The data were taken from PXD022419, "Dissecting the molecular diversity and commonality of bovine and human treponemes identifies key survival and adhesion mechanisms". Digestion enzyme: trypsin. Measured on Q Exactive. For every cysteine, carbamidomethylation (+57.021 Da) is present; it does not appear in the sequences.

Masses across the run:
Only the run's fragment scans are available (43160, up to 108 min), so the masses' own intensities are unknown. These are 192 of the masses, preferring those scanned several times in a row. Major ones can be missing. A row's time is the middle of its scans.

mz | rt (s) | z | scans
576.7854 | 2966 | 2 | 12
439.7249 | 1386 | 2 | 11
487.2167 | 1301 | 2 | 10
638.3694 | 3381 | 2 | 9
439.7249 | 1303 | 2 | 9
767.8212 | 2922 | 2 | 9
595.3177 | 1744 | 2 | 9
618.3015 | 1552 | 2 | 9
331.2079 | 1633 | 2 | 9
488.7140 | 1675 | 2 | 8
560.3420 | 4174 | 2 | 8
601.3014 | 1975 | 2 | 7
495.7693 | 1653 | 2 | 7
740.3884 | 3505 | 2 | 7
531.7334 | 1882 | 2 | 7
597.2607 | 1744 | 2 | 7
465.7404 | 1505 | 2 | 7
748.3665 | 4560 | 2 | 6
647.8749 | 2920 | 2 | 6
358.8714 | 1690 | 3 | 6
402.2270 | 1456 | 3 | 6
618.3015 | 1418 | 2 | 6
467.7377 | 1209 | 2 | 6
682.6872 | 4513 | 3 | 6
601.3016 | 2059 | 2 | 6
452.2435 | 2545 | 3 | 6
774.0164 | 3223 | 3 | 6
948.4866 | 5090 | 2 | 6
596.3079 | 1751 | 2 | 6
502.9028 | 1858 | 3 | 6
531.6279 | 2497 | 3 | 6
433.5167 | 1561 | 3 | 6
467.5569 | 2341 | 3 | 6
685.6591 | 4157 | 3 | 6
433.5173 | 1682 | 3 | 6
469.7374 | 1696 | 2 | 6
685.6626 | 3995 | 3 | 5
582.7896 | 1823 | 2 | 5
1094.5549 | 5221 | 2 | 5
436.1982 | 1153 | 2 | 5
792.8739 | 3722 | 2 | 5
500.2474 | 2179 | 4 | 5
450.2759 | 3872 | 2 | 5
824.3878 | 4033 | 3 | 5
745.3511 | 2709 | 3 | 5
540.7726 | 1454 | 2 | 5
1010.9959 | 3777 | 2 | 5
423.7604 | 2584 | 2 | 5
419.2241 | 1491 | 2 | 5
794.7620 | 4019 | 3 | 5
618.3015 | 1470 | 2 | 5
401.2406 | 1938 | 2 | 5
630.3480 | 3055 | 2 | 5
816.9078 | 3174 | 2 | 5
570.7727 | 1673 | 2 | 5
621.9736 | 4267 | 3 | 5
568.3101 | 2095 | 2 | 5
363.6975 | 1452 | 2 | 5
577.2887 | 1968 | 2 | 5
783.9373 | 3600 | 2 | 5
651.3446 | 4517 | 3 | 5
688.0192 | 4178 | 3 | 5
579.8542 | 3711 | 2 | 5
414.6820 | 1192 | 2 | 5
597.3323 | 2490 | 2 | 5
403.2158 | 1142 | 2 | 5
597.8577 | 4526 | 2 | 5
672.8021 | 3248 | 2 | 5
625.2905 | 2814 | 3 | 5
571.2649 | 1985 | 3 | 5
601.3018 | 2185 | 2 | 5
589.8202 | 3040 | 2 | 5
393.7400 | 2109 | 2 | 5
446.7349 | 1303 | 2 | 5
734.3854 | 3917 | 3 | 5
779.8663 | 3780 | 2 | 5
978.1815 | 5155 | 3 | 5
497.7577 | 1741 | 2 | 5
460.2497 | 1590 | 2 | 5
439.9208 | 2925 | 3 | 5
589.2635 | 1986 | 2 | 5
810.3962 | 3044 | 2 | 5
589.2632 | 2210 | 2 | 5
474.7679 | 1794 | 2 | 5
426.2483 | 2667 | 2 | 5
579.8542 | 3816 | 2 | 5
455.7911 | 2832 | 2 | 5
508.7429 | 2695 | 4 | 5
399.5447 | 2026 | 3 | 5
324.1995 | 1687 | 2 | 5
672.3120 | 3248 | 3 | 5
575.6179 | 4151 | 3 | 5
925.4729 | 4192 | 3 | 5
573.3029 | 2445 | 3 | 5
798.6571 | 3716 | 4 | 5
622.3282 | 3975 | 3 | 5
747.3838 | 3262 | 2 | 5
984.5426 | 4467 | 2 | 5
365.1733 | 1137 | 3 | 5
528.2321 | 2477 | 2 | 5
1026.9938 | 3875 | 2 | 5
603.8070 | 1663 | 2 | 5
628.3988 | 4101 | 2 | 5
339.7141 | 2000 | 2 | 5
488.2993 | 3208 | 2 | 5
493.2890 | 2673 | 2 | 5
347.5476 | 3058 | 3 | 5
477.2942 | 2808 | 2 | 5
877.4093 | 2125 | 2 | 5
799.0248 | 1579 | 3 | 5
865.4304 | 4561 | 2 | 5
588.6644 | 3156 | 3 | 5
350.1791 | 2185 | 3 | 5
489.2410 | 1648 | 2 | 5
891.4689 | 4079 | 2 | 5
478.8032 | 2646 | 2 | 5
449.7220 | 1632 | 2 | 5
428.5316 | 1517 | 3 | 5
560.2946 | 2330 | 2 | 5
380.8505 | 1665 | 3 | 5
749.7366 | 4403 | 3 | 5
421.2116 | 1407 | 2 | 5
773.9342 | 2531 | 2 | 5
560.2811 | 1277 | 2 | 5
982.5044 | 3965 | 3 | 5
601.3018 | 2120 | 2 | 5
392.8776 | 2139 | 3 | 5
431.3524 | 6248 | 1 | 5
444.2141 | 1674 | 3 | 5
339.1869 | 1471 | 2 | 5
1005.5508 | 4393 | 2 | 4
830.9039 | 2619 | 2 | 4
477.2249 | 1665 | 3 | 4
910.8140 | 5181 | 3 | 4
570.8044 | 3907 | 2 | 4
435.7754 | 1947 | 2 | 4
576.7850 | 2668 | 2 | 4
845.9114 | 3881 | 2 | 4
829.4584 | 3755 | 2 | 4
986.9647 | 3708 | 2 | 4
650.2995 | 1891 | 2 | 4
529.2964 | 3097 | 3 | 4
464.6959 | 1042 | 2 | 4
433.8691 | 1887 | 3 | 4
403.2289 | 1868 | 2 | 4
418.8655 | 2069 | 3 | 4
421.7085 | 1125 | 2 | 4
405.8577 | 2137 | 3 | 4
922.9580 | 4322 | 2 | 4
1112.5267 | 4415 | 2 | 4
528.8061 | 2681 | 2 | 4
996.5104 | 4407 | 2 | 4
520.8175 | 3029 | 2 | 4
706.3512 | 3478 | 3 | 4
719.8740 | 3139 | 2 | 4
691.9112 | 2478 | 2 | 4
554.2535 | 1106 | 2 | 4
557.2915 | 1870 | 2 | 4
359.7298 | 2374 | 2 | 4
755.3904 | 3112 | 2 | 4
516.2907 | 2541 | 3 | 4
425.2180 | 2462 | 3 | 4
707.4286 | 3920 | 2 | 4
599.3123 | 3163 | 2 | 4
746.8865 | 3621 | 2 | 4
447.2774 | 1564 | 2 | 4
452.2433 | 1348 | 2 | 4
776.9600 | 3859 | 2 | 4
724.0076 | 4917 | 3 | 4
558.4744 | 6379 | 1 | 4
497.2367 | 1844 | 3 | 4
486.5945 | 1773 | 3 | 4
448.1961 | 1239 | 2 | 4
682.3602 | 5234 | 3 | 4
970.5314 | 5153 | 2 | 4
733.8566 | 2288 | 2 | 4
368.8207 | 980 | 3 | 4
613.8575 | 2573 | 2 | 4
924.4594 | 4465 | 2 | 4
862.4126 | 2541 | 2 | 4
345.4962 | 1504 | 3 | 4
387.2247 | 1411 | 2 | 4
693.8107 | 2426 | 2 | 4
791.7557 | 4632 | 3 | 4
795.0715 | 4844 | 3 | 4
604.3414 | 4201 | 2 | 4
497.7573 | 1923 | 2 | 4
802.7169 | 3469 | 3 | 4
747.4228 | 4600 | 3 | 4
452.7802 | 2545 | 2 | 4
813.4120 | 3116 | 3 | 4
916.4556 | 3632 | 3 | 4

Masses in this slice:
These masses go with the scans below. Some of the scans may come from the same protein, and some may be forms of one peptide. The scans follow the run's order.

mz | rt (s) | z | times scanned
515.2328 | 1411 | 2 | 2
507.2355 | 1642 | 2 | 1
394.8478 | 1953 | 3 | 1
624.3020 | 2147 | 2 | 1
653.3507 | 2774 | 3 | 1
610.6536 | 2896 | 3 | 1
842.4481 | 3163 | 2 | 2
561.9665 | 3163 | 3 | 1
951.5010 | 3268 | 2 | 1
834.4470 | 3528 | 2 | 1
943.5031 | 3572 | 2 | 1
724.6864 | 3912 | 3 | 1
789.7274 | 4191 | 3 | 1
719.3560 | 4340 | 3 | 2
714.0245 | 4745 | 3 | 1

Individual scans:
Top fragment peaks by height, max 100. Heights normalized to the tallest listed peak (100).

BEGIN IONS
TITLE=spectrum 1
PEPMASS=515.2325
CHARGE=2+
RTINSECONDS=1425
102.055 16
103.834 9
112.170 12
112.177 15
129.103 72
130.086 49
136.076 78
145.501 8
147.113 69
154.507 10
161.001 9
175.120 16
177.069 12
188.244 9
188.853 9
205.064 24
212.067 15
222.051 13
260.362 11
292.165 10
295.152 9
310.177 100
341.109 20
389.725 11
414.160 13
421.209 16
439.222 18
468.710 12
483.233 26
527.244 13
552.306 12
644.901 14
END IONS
Rank 1: M[Oxidation]GGSELEYK
Probability: 0.99
Protein: Pyruvate, phosphate dikinase (TPE_0041, S6A7R4, Treponema pedis)
Explained peaks: {"y(1)": 147.113, "y(2)": 310.177, "y(3)": 439.222, "y(4)": 552.306, "b(2)": 205.064, "y(1)-H2O": 129.103, "y(1)-NH3": 130.086, "y(2)-H2O": 292.165, "y(3)-H2O": 421.209, "b(5)-CH4SO": 414.160, "b(6)-CH4SO": 527.244, "a(2)": 177.069, "precursor-CH4SO^2": 483.233, "imm. E": 102.055, "imm. Y": 136.076}

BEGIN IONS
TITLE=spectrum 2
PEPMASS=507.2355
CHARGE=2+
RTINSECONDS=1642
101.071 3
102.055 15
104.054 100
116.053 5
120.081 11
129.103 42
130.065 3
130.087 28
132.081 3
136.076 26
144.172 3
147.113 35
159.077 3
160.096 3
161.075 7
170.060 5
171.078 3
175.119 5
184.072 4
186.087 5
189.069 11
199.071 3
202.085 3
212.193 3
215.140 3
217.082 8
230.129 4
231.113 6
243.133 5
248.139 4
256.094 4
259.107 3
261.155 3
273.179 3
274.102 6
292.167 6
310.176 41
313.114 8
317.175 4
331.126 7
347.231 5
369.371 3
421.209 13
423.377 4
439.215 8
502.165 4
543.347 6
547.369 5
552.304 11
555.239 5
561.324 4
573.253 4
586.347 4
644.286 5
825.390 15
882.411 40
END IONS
Compared with scan 1, this peptide measures about 15.99 Da lighter. The peaks in common include scan 1's y(1), y(2), y(3) and y(4). Shifted by that mass: that scan's b(2) to 189.069.
Rank 1: MGGSELEYK
Probability: 0.99
Protein: Pyruvate, phosphate dikinase (TPE_0041, S6A7R4, Treponema pedis)
Explained peaks: {"y(1)": 147.113, "y(2)": 310.176, "y(3)": 439.215, "y(4)": 552.304, "y(7)": 825.390, "y(8)": 882.411, "b(2)": 189.069, "y(1)-H2O": 129.103, "y(1)-NH3": 130.087, "y(2)-H2O": 292.167, "y(3)-H2O": 421.209, "a(2)": 161.075, "int(SE-H2O)": 199.071, "int(EL-CO)": 215.140, "int(SE)": 217.082, "int(EL)": 243.133, "int(GSE-H2O)": 256.094, "int(GSE)": 274.102, "int(GGSE)": 331.126, "imm. E": 102.055, "imm. M": 104.054, "imm. Y": 136.076}

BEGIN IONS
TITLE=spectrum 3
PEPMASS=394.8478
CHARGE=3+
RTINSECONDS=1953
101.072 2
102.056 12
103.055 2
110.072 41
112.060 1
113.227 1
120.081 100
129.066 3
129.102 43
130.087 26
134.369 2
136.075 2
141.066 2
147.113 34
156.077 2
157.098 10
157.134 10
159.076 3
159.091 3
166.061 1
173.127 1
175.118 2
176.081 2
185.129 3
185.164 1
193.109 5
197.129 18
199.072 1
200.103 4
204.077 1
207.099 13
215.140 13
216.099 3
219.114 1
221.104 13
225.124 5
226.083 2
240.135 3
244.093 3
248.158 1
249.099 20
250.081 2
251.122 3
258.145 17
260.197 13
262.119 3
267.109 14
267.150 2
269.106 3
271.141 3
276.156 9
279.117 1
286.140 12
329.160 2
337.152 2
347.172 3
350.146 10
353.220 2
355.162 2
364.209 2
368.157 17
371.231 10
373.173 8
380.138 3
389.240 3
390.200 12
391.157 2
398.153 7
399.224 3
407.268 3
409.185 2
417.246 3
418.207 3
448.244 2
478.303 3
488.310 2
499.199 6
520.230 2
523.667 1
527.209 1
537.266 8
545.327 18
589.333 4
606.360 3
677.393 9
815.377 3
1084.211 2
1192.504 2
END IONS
Rank 1: TEHMFFNEK
Probability: 0.99
Protein: Pyruvate, phosphate dikinase (TPE_0041, S6A7R4, Treponema pedis)
Explained peaks: {"y(1)": 147.113, "y(2)": 276.156, "y(3)": 390.200, "y(4)": 537.266, "y(6)": 815.377, "b(3)": 368.157, "b(4)": 499.199, "y(1)-H2O": 129.102, "y(1)-NH3": 130.087, "y(2)-H2O": 258.145, "y(3)-NH3": 373.173, "b(3)-H2O": 350.146, "int(NE-CO)": 216.099, "int(NE-H2O)": 226.083, "int(NE)": 244.093, "int(EH-H2O)": 249.099, "int(MF-CO)": 251.122, "int(FN)": 262.119, "int(EH)": 267.109, "int(HM)": 269.106, "int(MF)": 279.117, "int(EHM-H2O)": 380.138, "int(EHM)": 398.153, "int(FFN)": 409.185, "imm. E": 102.056, "imm. H": 110.072, "imm. F": 120.081}

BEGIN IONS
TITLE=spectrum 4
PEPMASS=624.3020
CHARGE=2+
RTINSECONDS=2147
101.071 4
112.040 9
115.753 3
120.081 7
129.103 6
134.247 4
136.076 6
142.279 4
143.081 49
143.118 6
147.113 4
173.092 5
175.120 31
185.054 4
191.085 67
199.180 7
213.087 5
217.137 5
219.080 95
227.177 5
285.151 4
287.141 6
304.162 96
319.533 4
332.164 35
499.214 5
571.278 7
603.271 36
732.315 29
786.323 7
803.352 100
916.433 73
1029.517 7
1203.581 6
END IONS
Rank 1: SMILAESPDER
Probability: 0.99
Protein: Pyruvate, phosphate dikinase (TPE_0041, S6A7R4, Treponema pedis)
Explained peaks: {"y(1)": 175.120, "y(2)": 304.162, "y(5)": 603.271, "y(6)": 732.315, "y(7)": 803.352, "y(8)": 916.433, "y(9)": 1029.517, "b(2)": 219.080, "b(3)": 332.164, "y(4)-NH3": 499.214, "y(7)-NH3": 786.323, "a(2)": 191.085, "int(IL-CO)": 199.180, "int(PD)": 213.087, "int(IL)": 227.177}

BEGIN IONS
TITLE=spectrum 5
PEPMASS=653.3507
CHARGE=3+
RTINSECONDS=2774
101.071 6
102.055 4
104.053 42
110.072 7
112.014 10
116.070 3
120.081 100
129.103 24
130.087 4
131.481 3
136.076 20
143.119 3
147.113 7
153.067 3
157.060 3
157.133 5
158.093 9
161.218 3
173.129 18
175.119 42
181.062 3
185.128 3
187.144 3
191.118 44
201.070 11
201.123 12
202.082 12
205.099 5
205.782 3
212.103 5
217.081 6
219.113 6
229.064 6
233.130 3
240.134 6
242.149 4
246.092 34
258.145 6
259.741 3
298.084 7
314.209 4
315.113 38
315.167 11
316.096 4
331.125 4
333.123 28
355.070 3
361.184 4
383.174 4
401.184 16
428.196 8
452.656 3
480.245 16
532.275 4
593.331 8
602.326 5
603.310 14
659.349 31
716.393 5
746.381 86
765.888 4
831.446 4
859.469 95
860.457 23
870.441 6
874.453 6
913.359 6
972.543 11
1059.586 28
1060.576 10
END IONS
Rank 1: KIEGHSYVGISAIAEEVR
Probability: 0.90
Protein: Pyruvate, phosphate dikinase (TPE_0041, S6A7R4, Treponema pedis)
Explained peaks: {"y(1)": 175.119, "y(4)": 532.275, "y(5)": 603.310, "y(6)": 716.393, "y(8)": 874.453, "y(14)^2": 765.888, "y(1)-NH3": 158.093, "imm. E": 102.055, "imm. H": 110.072, "imm. Y": 136.076}
Likely interfering peptide: MNSILSGLQADR, 2+, precursor 652.84. Ions: b(2) 246.092, b(3) 333.123, y(3) 361.184, y(5) 602.326, y(6) 659.349, y(7) 746.381, y(8) 859.469, y(9) 972.543

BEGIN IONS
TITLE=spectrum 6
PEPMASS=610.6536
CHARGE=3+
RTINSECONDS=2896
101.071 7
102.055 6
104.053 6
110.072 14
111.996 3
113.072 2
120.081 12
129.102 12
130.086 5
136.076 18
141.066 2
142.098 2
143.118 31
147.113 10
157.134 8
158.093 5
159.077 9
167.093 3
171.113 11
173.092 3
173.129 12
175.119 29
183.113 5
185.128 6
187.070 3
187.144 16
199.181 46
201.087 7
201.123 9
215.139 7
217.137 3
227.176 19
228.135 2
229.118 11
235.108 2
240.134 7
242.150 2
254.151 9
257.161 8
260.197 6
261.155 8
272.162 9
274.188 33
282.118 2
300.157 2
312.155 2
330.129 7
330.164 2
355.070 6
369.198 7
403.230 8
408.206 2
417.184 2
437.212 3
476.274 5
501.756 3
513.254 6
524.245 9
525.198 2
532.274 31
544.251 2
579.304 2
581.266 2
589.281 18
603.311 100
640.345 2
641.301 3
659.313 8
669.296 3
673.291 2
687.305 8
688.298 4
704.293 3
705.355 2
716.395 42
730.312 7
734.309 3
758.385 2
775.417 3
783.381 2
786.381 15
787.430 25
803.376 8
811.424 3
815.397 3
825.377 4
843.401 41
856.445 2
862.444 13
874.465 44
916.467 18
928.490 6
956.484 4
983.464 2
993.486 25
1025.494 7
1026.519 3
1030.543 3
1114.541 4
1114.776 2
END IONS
Against scan 5, the neutral mass is about 128.09 Da lighter. Recurring here: that scan's y(1), y(4), y(5), y(6) and y(8).
Rank 1: IEGHSYVGISAIAEEVR
Probability: 0.99
Protein: Pyruvate, phosphate dikinase (TPE_0041, S6A7R4, Treponema pedis)
Explained peaks: {"y(1)": 175.119, "y(2)": 274.188, "y(3)": 403.230, "y(4)": 532.274, "y(5)": 603.311, "y(6)": 716.395, "y(7)": 787.430, "y(8)": 874.465, "b(3)": 300.157, "b(4)": 437.212, "b(5)": 524.245, "b(6)": 687.305, "b(7)": 786.381, "b(8)": 843.401, "b(9)": 956.484, "y(1)-NH3": 158.093, "y(2)-NH3": 257.161, "y(8)-H2O": 856.445, "b(6)-H2O": 669.296, "b(10)-H2O^2": 513.254, "b(14)-H2O^2": 705.355, "a(2)": 215.139, "a(3)": 272.162, "a(6)": 659.313, "a(7)": 758.385, "a(9)": 928.490, "int(SA-H2O)": 141.066, "int(GI-CO)": 143.118, "int(AI-CO)": 157.134, "int(SA)": 159.077, "int(GI)": 171.113, "int(AE-CO)": 173.092, "int(IS-CO)": 173.129, "int(IS-H2O)": 183.113, "int(AI)": 185.128, "int(EG)": 187.070, "int(AE)": 201.087, "int(IS)": 201.123, "int(EV)": 229.118, "int(GHS)": 282.118, "int(AEE)": 330.129, "imm. E": 102.055, "imm. H": 110.072, "imm. Y": 136.076}

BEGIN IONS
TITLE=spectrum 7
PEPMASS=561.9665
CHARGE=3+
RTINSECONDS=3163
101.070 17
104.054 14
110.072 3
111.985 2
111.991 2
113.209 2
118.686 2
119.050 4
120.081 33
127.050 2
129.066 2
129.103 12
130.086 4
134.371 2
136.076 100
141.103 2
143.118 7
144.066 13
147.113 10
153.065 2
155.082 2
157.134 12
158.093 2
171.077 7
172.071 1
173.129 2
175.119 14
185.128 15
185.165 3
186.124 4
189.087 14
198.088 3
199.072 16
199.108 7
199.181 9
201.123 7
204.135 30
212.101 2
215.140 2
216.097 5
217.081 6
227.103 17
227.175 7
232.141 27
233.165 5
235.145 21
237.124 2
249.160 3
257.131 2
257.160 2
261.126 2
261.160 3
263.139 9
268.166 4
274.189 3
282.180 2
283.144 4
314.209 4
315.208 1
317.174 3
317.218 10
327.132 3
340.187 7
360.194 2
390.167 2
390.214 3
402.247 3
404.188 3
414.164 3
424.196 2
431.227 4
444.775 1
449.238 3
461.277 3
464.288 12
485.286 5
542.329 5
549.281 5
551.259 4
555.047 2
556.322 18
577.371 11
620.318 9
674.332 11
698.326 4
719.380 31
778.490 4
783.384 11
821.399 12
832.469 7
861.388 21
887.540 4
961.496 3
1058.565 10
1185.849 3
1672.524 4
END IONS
Rank 1: IAITYPEIYAM[Oxidation]QVR
Probability: 0.98
Protein: Pyruvate, phosphate dikinase (TPE_0041, S6A7R4, Treponema pedis)
Explained peaks: {"y(1)": 175.119, "y(2)": 274.189, "y(3)": 402.247, "y(4)": 549.281, "y(5)": 620.318, "y(6)": 783.384, "b(2)": 185.128, "y(1)-NH3": 158.093, "y(2)-NH3": 257.160, "y(4)-CH4SO": 485.286, "y(5)-CH4SO": 556.322, "y(7)-CH4SO": 832.469, "y(9)-CH4SO": 1058.565, "a(2)": 157.134, "int(PEI)": 340.187, "int(YPE)": 390.167, "int(AITY)": 449.238, "imm. Q": 101.070, "imm. M": 104.054, "imm. Y": 136.076}
Likely interfering peptide: YVYFFGDGR, 2+, precursor 562.27. Ions: y(2) 232.141, b(2) 263.139, y(4) 404.188, y(5) 551.259, y(6) 698.326, y(7) 861.388

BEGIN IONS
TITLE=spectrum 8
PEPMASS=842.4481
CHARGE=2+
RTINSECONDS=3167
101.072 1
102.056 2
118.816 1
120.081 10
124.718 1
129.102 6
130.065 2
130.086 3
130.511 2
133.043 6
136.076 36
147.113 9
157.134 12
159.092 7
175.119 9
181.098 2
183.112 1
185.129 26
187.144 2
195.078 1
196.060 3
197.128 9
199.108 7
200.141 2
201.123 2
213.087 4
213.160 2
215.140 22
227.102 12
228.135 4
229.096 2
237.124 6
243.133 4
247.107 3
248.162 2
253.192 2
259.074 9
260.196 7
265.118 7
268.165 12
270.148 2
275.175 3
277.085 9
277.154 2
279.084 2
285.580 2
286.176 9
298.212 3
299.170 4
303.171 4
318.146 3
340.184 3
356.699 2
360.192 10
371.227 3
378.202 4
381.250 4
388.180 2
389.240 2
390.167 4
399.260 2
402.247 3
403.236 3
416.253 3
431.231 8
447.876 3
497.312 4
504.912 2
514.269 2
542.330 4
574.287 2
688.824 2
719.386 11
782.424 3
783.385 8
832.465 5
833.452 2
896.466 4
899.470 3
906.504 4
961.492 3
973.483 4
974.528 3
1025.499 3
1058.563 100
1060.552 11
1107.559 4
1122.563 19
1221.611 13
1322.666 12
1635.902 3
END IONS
Same neutral mass as scan 7, in a different charge state and at about the same time. Recurring here: scan 7's b(2), y(1), y(3) and y(6).
Rank 1: IAITYPEIYAM[Oxidation]QVR
Probability: 0.99
Protein: Pyruvate, phosphate dikinase (TPE_0041, S6A7R4, Treponema pedis)
Explained peaks: {"y(1)": 175.119, "y(3)": 402.247, "y(6)": 783.385, "y(7)": 896.466, "y(8)": 1025.499, "y(9)": 1122.563, "b(2)": 185.129, "b(3)": 298.212, "b(4)": 399.260, "y(6)-CH4SO": 719.386, "y(7)-CH4SO": 832.465, "y(9)-CH4SO": 1058.563, "y(11)-CH4SO": 1322.666, "b(4)-H2O": 381.250, "a(2)": 157.134, "int(AIT-H2O)": 268.165, "int(AIT)": 286.176, "int(ITY-H2O)": 360.192, "int(ITY)": 378.202, "int(YPE)": 390.167, "int(PEIYA)": 574.287, "imm. Q": 101.072, "imm. E": 102.056, "imm. Y": 136.076}

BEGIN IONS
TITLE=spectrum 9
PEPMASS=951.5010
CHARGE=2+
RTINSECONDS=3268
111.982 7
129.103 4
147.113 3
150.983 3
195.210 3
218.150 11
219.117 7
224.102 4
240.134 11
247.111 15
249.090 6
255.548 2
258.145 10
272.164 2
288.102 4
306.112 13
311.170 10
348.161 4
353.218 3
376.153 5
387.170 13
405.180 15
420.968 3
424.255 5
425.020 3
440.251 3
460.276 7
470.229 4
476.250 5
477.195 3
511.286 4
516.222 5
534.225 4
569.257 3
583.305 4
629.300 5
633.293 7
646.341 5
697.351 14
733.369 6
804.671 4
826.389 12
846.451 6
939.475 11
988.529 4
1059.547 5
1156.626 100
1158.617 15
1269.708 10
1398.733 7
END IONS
Rank 1: VGTM[Oxidation]VELPAAALSADEIAK
Probability: 0.99
Protein: Pyruvate, phosphate dikinase (TPE_0041, S6A7R4, Treponema pedis)
Explained peaks: {"y(1)": 147.113, "y(2)": 218.150, "y(4)": 460.276, "y(6)": 646.341, "y(7)": 733.369, "y(8)": 846.451, "y(10)": 988.529, "y(12)": 1156.626, "y(13)": 1269.708, "y(14)": 1398.733, "b(3)": 258.145, "b(4)": 405.180, "b(6)": 633.293, "b(3)-H2O": 240.134, "b(4)-H2O": 387.170, "b(5)-CH4SO": 440.251, "a(2)": 129.103, "int(M[Oxidation]V-CO)": 219.117, "int(M[Oxidation]V)": 247.111, "int(TM[Oxidation])": 249.090, "int(GTM[Oxidation]-H2O)": 288.102, "int(GTM[Oxidation])": 306.112, "int(PAAA)": 311.170, "int(TM[Oxidation]V)": 348.161, "int(LPAA)": 353.218, "int(M[Oxidation]VE)": 376.153, "int(PAAAL)": 424.255, "int(PAAALS)": 511.286}

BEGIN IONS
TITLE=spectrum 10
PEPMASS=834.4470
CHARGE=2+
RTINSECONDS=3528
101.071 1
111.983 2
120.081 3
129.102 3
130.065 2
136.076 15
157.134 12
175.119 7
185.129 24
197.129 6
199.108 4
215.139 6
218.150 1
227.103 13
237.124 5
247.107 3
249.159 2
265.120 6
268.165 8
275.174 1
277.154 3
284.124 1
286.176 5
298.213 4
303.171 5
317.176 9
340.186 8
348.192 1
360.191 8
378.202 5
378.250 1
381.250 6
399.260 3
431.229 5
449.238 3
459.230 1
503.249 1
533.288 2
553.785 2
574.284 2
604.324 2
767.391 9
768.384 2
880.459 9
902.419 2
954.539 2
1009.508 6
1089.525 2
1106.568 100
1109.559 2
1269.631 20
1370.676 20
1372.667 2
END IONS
Relative to scan 7, this peptide measures about 16.00 Da lighter. Recurring here: scan 7's b(2) and y(1). Moved by the same mass: scan 7's y(4) to 533.288, y(5) to 604.324, y(6) to 767.391.
Rank 1: IAITYPEIYAMQVR
Probability: 0.99
Protein: Pyruvate, phosphate dikinase (TPE_0041, S6A7R4, Treponema pedis)
Explained peaks: {"y(1)": 175.119, "y(4)": 533.288, "y(5)": 604.324, "y(6)": 767.391, "y(8)": 1009.508, "y(9)": 1106.568, "y(9)^2": 553.785, "y(10)": 1269.631, "y(11)": 1370.676, "b(2)": 185.129, "b(3)": 298.213, "b(4)": 399.260, "b(4)-H2O": 381.250, "a(2)": 157.134, "int(IT-H2O)": 197.129, "int(PE-CO)": 199.108, "int(IT)": 215.139, "int(PE)": 227.103, "int(TY-CO)": 237.124, "int(TY-H2O)": 247.107, "int(IY-CO)": 249.159, "int(TY)": 265.120, "int(AIT-H2O)": 268.165, "int(IY)": 277.154, "int(AIT)": 286.176, "int(PEI)": 340.186, "int(IYA)": 348.192, "int(ITY-H2O)": 360.191, "int(ITY)": 378.202, "int(AITY)": 449.238, "int(YPEI)": 503.249, "int(PEIYA)": 574.284, "imm. Q": 101.071, "imm. Y": 136.076}

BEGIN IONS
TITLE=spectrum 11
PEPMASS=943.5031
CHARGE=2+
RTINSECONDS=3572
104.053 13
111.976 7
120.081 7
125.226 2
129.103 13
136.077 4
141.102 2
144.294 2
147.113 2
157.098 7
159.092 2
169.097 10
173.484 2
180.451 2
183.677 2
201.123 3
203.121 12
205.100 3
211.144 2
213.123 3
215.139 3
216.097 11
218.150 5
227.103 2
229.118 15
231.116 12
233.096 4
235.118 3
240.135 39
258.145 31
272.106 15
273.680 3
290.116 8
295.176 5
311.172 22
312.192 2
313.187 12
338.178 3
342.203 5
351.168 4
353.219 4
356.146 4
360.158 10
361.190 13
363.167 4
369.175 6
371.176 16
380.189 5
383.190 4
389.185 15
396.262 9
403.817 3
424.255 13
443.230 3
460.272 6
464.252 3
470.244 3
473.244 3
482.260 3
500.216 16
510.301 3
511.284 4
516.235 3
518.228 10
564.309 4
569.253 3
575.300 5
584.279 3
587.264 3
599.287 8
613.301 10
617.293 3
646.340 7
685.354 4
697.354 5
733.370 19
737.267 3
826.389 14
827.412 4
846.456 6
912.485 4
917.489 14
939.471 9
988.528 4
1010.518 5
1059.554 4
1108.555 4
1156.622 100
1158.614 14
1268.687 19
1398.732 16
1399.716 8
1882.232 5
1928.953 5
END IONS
Against scan 9, this peptide measures about 16.00 Da lighter. Shared peaks include scan 9's y(2), y(4), y(6), y(7), y(8), y(10), y(12) and y(14). Shifted by that mass: that scan's b(4) to 389.185, b(6) to 617.293.
Rank 1: VGTMVELPAAALSADEIAK
Probability: 0.99
Protein: Pyruvate, phosphate dikinase (TPE_0041, S6A7R4, Treponema pedis)
Explained peaks: {"y(1)": 147.113, "y(2)": 218.150, "y(4)": 460.272, "y(5)": 575.300, "y(6)": 646.340, "y(7)": 733.370, "y(8)": 846.456, "y(9)": 917.489, "y(10)": 988.528, "y(11)": 1059.554, "y(12)": 1156.622, "y(14)": 1398.732, "b(2)": 157.098, "b(3)": 258.145, "b(4)": 389.185, "b(6)": 617.293, "y(2)-NH3": 201.123, "b(3)-H2O": 240.135, "b(4)-H2O": 371.176, "b(5)-H2O": 470.244, "b(6)-H2O": 599.287, "a(2)": 129.103, "a(4)": 361.190, "int(PA-CO)": 141.102, "int(PA)": 169.097, "int(MV-CO)": 203.121, "int(TM-CO)": 205.100, "int(LP)": 211.144, "int(VE)": 229.118, "int(MV)": 231.116, "int(TM)": 233.096, "int(GTM-H2O)": 272.106, "int(GTM)": 290.116, "int(PAAA)": 311.172, "int(VEL)": 342.203, "int(LPAA)": 353.219, "int(MVE)": 360.158, "int(PAAAL)": 424.255, "int(MVEL)": 473.244, "int(PAAALS)": 511.284, "imm. M": 104.053}

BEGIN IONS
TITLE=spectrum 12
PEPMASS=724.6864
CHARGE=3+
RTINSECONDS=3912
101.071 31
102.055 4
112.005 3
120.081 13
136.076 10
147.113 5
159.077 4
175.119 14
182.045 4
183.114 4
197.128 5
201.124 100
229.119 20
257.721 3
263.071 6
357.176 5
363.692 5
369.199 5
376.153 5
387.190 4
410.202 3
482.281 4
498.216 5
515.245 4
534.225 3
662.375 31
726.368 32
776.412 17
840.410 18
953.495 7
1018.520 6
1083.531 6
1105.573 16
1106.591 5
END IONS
Rank 1: DLQSAIDM[Oxidation]LSEINPM[Oxidation]LGHR
Probability: 0.99
Protein: Pyruvate, phosphate dikinase (TPE_0041, S6A7R4, Treponema pedis)
Explained peaks: {"y(1)": 175.119, "y(3)": 369.199, "y(4)": 482.281, "y(6)": 726.368, "y(6)^2": 363.692, "y(7)": 840.410, "y(8)": 953.495, "b(2)": 229.119, "b(3)": 357.176, "b(5)": 515.245, "y(6)-CH4SO": 662.375, "y(7)-CH4SO": 776.412, "y(10)-CH4SO": 1105.573, "b(5)-NH3": 498.216, "a(2)": 201.124, "int(SA)": 159.077, "int(DM[Oxidation])": 263.071, "int(IDM[Oxidation])": 376.153, "int(SAID)": 387.190, "imm. Q": 101.071, "imm. E": 102.055}

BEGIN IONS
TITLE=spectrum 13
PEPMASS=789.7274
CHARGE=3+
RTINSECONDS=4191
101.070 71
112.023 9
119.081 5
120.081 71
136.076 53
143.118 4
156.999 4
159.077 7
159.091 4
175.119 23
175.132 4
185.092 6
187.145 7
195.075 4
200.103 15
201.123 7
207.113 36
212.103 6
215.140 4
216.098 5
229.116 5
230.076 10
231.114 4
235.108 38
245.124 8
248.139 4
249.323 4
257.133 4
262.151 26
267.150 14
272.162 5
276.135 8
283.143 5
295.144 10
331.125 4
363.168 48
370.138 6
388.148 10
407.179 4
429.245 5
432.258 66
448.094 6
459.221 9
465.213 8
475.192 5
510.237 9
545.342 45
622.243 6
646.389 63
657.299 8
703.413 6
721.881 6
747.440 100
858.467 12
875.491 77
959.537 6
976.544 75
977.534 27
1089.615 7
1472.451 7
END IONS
Rank 1: YAQFFSFGTNDLTQTTLGLSR
Probability: 0.99
Protein: Pyruvate, phosphate dikinase (TPE_0041, S6A7R4, Treponema pedis)
Explained peaks: {"y(1)": 175.119, "y(2)": 262.151, "y(4)": 432.258, "y(5)": 545.342, "y(6)": 646.389, "y(7)": 747.440, "y(8)": 875.491, "y(9)": 976.544, "y(10)": 1089.615, "b(2)": 235.108, "b(3)": 363.168, "b(4)": 510.237, "b(5)": 657.299, "y(2)-NH3": 245.124, "y(8)-NH3": 858.467, "y(8)-H2O^2": 429.245, "a(2)": 207.113, "int(GT)": 159.077, "int(LT-CO)": 187.145, "int(AQ)": 200.103, "int(LS)": 201.123, "int(LT)": 215.140, "int(TN)": 216.098, "int(ND)": 230.076, "int(QF-CO)": 248.139, "int(FF-CO)": 267.150, "int(TLG)": 272.162, "int(QF)": 276.135, "int(FF)": 295.144, "int(TND)": 331.125, "int(GTND)": 388.148, "imm. Q": 101.070, "imm. F": 120.081, "imm. Y": 136.076}

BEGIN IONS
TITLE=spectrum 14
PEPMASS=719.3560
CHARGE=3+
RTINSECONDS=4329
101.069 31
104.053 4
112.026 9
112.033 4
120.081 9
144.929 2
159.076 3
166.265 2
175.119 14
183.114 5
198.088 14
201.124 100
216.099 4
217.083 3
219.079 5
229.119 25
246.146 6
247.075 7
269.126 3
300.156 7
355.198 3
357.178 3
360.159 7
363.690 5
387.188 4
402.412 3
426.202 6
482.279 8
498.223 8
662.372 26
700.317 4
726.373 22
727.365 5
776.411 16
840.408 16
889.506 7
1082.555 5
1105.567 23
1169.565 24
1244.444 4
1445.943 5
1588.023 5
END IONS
Relative to scan 12, the neutral mass is about 15.99 Da lighter. The peaks in common include scan 12's b(2), b(3), y(1), y(4), y(6), y(6)^2 and y(7).
Rank 1: DLQSAIDMLSEINPM[Oxidation]LGHR
Probability: 0.90
Protein: Pyruvate, phosphate dikinase (TPE_0041, S6A7R4, Treponema pedis)
Explained peaks: {"y(1)": 175.119, "y(4)": 482.279, "y(6)": 726.373, "y(6)^2": 363.690, "y(7)": 840.408, "y(9)": 1082.555, "y(10)": 1169.565, "b(2)": 229.119, "b(3)": 357.178, "y(6)-CH4SO": 662.372, "y(8)-CH4SO": 889.506, "b(4)-H2O": 426.202, "b(5)-NH3": 498.223, "a(2)": 201.124, "int(SA)": 159.076, "int(QS-H2O)": 198.088, "int(QS)": 216.099, "int(SE)": 217.083, "int(DM-CO)": 219.079, "int(DM)": 247.075, "int(AID)": 300.156, "int(IDM)": 360.159, "int(SAID)": 387.188, "imm. Q": 101.069, "imm. M": 104.053}

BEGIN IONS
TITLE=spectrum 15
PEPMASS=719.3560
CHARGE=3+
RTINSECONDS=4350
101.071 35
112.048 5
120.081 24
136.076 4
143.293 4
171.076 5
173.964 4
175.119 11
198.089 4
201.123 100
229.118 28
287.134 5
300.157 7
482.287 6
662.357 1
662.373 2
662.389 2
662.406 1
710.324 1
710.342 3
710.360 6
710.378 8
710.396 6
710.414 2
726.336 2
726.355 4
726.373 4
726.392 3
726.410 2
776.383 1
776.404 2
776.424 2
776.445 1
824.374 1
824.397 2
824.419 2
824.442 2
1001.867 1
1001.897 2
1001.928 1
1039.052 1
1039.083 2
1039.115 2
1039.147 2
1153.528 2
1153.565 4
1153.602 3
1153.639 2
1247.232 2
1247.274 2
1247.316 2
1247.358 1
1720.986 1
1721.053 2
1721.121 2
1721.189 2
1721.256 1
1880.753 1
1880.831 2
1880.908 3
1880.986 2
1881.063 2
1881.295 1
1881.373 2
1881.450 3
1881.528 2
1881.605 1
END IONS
Same precursor as scan 14 and at about the same time. A modification may sit on another residue here, which would move the fragments between the two sites. Recurring here: scan 14's b(2), y(1) and y(4).
Rank 1: DLQSAIDM[Oxidation]LSEINPMLGHR
Probability: 0.90
Protein: Pyruvate, phosphate dikinase (TPE_0041, S6A7R4, Treponema pedis)
Explained peaks: {"y(1)": 175.119, "y(4)": 482.287, "y(6)": 710.378, "y(7)": 824.419, "y(10)": 1153.565, "b(2)": 229.118, "b(7)-NH3": 726.336, "a(2)": 201.123, "int(QSA)": 287.134, "int(AID)": 300.157, "imm. Q": 101.071}

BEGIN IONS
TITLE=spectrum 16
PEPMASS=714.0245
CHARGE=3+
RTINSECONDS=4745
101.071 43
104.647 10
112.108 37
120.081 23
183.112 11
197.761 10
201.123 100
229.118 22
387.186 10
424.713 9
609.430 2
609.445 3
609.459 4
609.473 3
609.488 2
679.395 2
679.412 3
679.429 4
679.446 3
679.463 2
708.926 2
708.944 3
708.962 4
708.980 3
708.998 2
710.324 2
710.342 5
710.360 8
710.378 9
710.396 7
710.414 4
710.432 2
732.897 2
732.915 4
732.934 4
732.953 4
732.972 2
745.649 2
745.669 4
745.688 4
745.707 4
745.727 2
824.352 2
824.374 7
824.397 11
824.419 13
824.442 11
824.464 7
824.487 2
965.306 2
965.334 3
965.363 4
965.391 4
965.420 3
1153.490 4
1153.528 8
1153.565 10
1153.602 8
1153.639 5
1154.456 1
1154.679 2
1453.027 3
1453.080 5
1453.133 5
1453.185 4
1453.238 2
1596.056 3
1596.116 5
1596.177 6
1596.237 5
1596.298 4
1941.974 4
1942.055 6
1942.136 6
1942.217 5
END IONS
Against scan 14, this peptide measures about 15.99 Da lighter. The peaks in common include scan 14's b(2). Moved by the same mass: that scan's y(6) to 710.378, y(7) to 824.419, y(10) to 1153.565.
Rank 1: DLQSAIDMLSEINPMLGHR
Probability: 0.60
Protein: Pyruvate, phosphate dikinase (TPE_0041, S6A7R4, Treponema pedis), if the peptide is right
Explained peaks: {"y(6)": 710.378, "y(7)": 824.419, "y(10)": 1153.565, "b(2)": 229.118, "a(2)": 201.123, "int(SAID)": 387.186, "imm. Q": 101.071}

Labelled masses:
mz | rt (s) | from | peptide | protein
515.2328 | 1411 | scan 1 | M[Oxidation]GGSELEYK | Pyruvate, phosphate dikinase (S6A7R4)
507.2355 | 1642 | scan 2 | MGGSELEYK | Pyruvate, phosphate dikinase (S6A7R4)
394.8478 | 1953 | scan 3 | TEHMFFNEK | Pyruvate, phosphate dikinase (S6A7R4)
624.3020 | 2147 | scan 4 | SMILAESPDER | Pyruvate, phosphate dikinase (S6A7R4)
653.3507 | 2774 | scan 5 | KIEGHSYVGISAIAEEVR | Pyruvate, phosphate dikinase (S6A7R4)
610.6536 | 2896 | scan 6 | IEGHSYVGISAIAEEVR | Pyruvate, phosphate dikinase (S6A7R4)
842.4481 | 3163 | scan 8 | IAITYPEIYAM[Oxidation]QVR | Pyruvate, phosphate dikinase (S6A7R4)
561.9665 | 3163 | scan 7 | IAITYPEIYAM[Oxidation]QVR | Pyruvate, phosphate dikinase (S6A7R4)
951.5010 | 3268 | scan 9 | VGTM[Oxidation]VELPAAALSADEIAK | Pyruvate, phosphate dikinase (S6A7R4)
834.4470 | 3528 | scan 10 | IAITYPEIYAMQVR | Pyruvate, phosphate dikinase (S6A7R4)
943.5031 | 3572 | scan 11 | VGTMVELPAAALSADEIAK | Pyruvate, phosphate dikinase (S6A7R4)
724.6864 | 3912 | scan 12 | DLQSAIDM[Oxidation]LSEINPM[Oxidation]LGHR | Pyruvate, phosphate dikinase (S6A7R4)
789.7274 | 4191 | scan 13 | YAQFFSFGTNDLTQTTLGLSR | Pyruvate, phosphate dikinase (S6A7R4)
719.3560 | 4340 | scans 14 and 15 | DLQSAIDMLSEINPM[Oxidation]LGHR | Pyruvate, phosphate dikinase (S6A7R4)
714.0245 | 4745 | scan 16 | DLQSAIDMLSEINPMLGHR (uncertain) | Pyruvate, phosphate dikinase (S6A7R4), if the peptide is right

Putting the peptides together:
- Scans 1, 2, 3, 4, 5, 6, 7, 8, 9, 10, 11, 12, 13, 14 and 15: 9 peptides of Pyruvate, phosphate dikinase (TPE_0041, S6A7R4, Treponema pedis). These scans cover residues 551-559, 566-576, 641-659, 663-676, 715-732 and 735-783 of its 976 residues. Scan 16 may belong here too.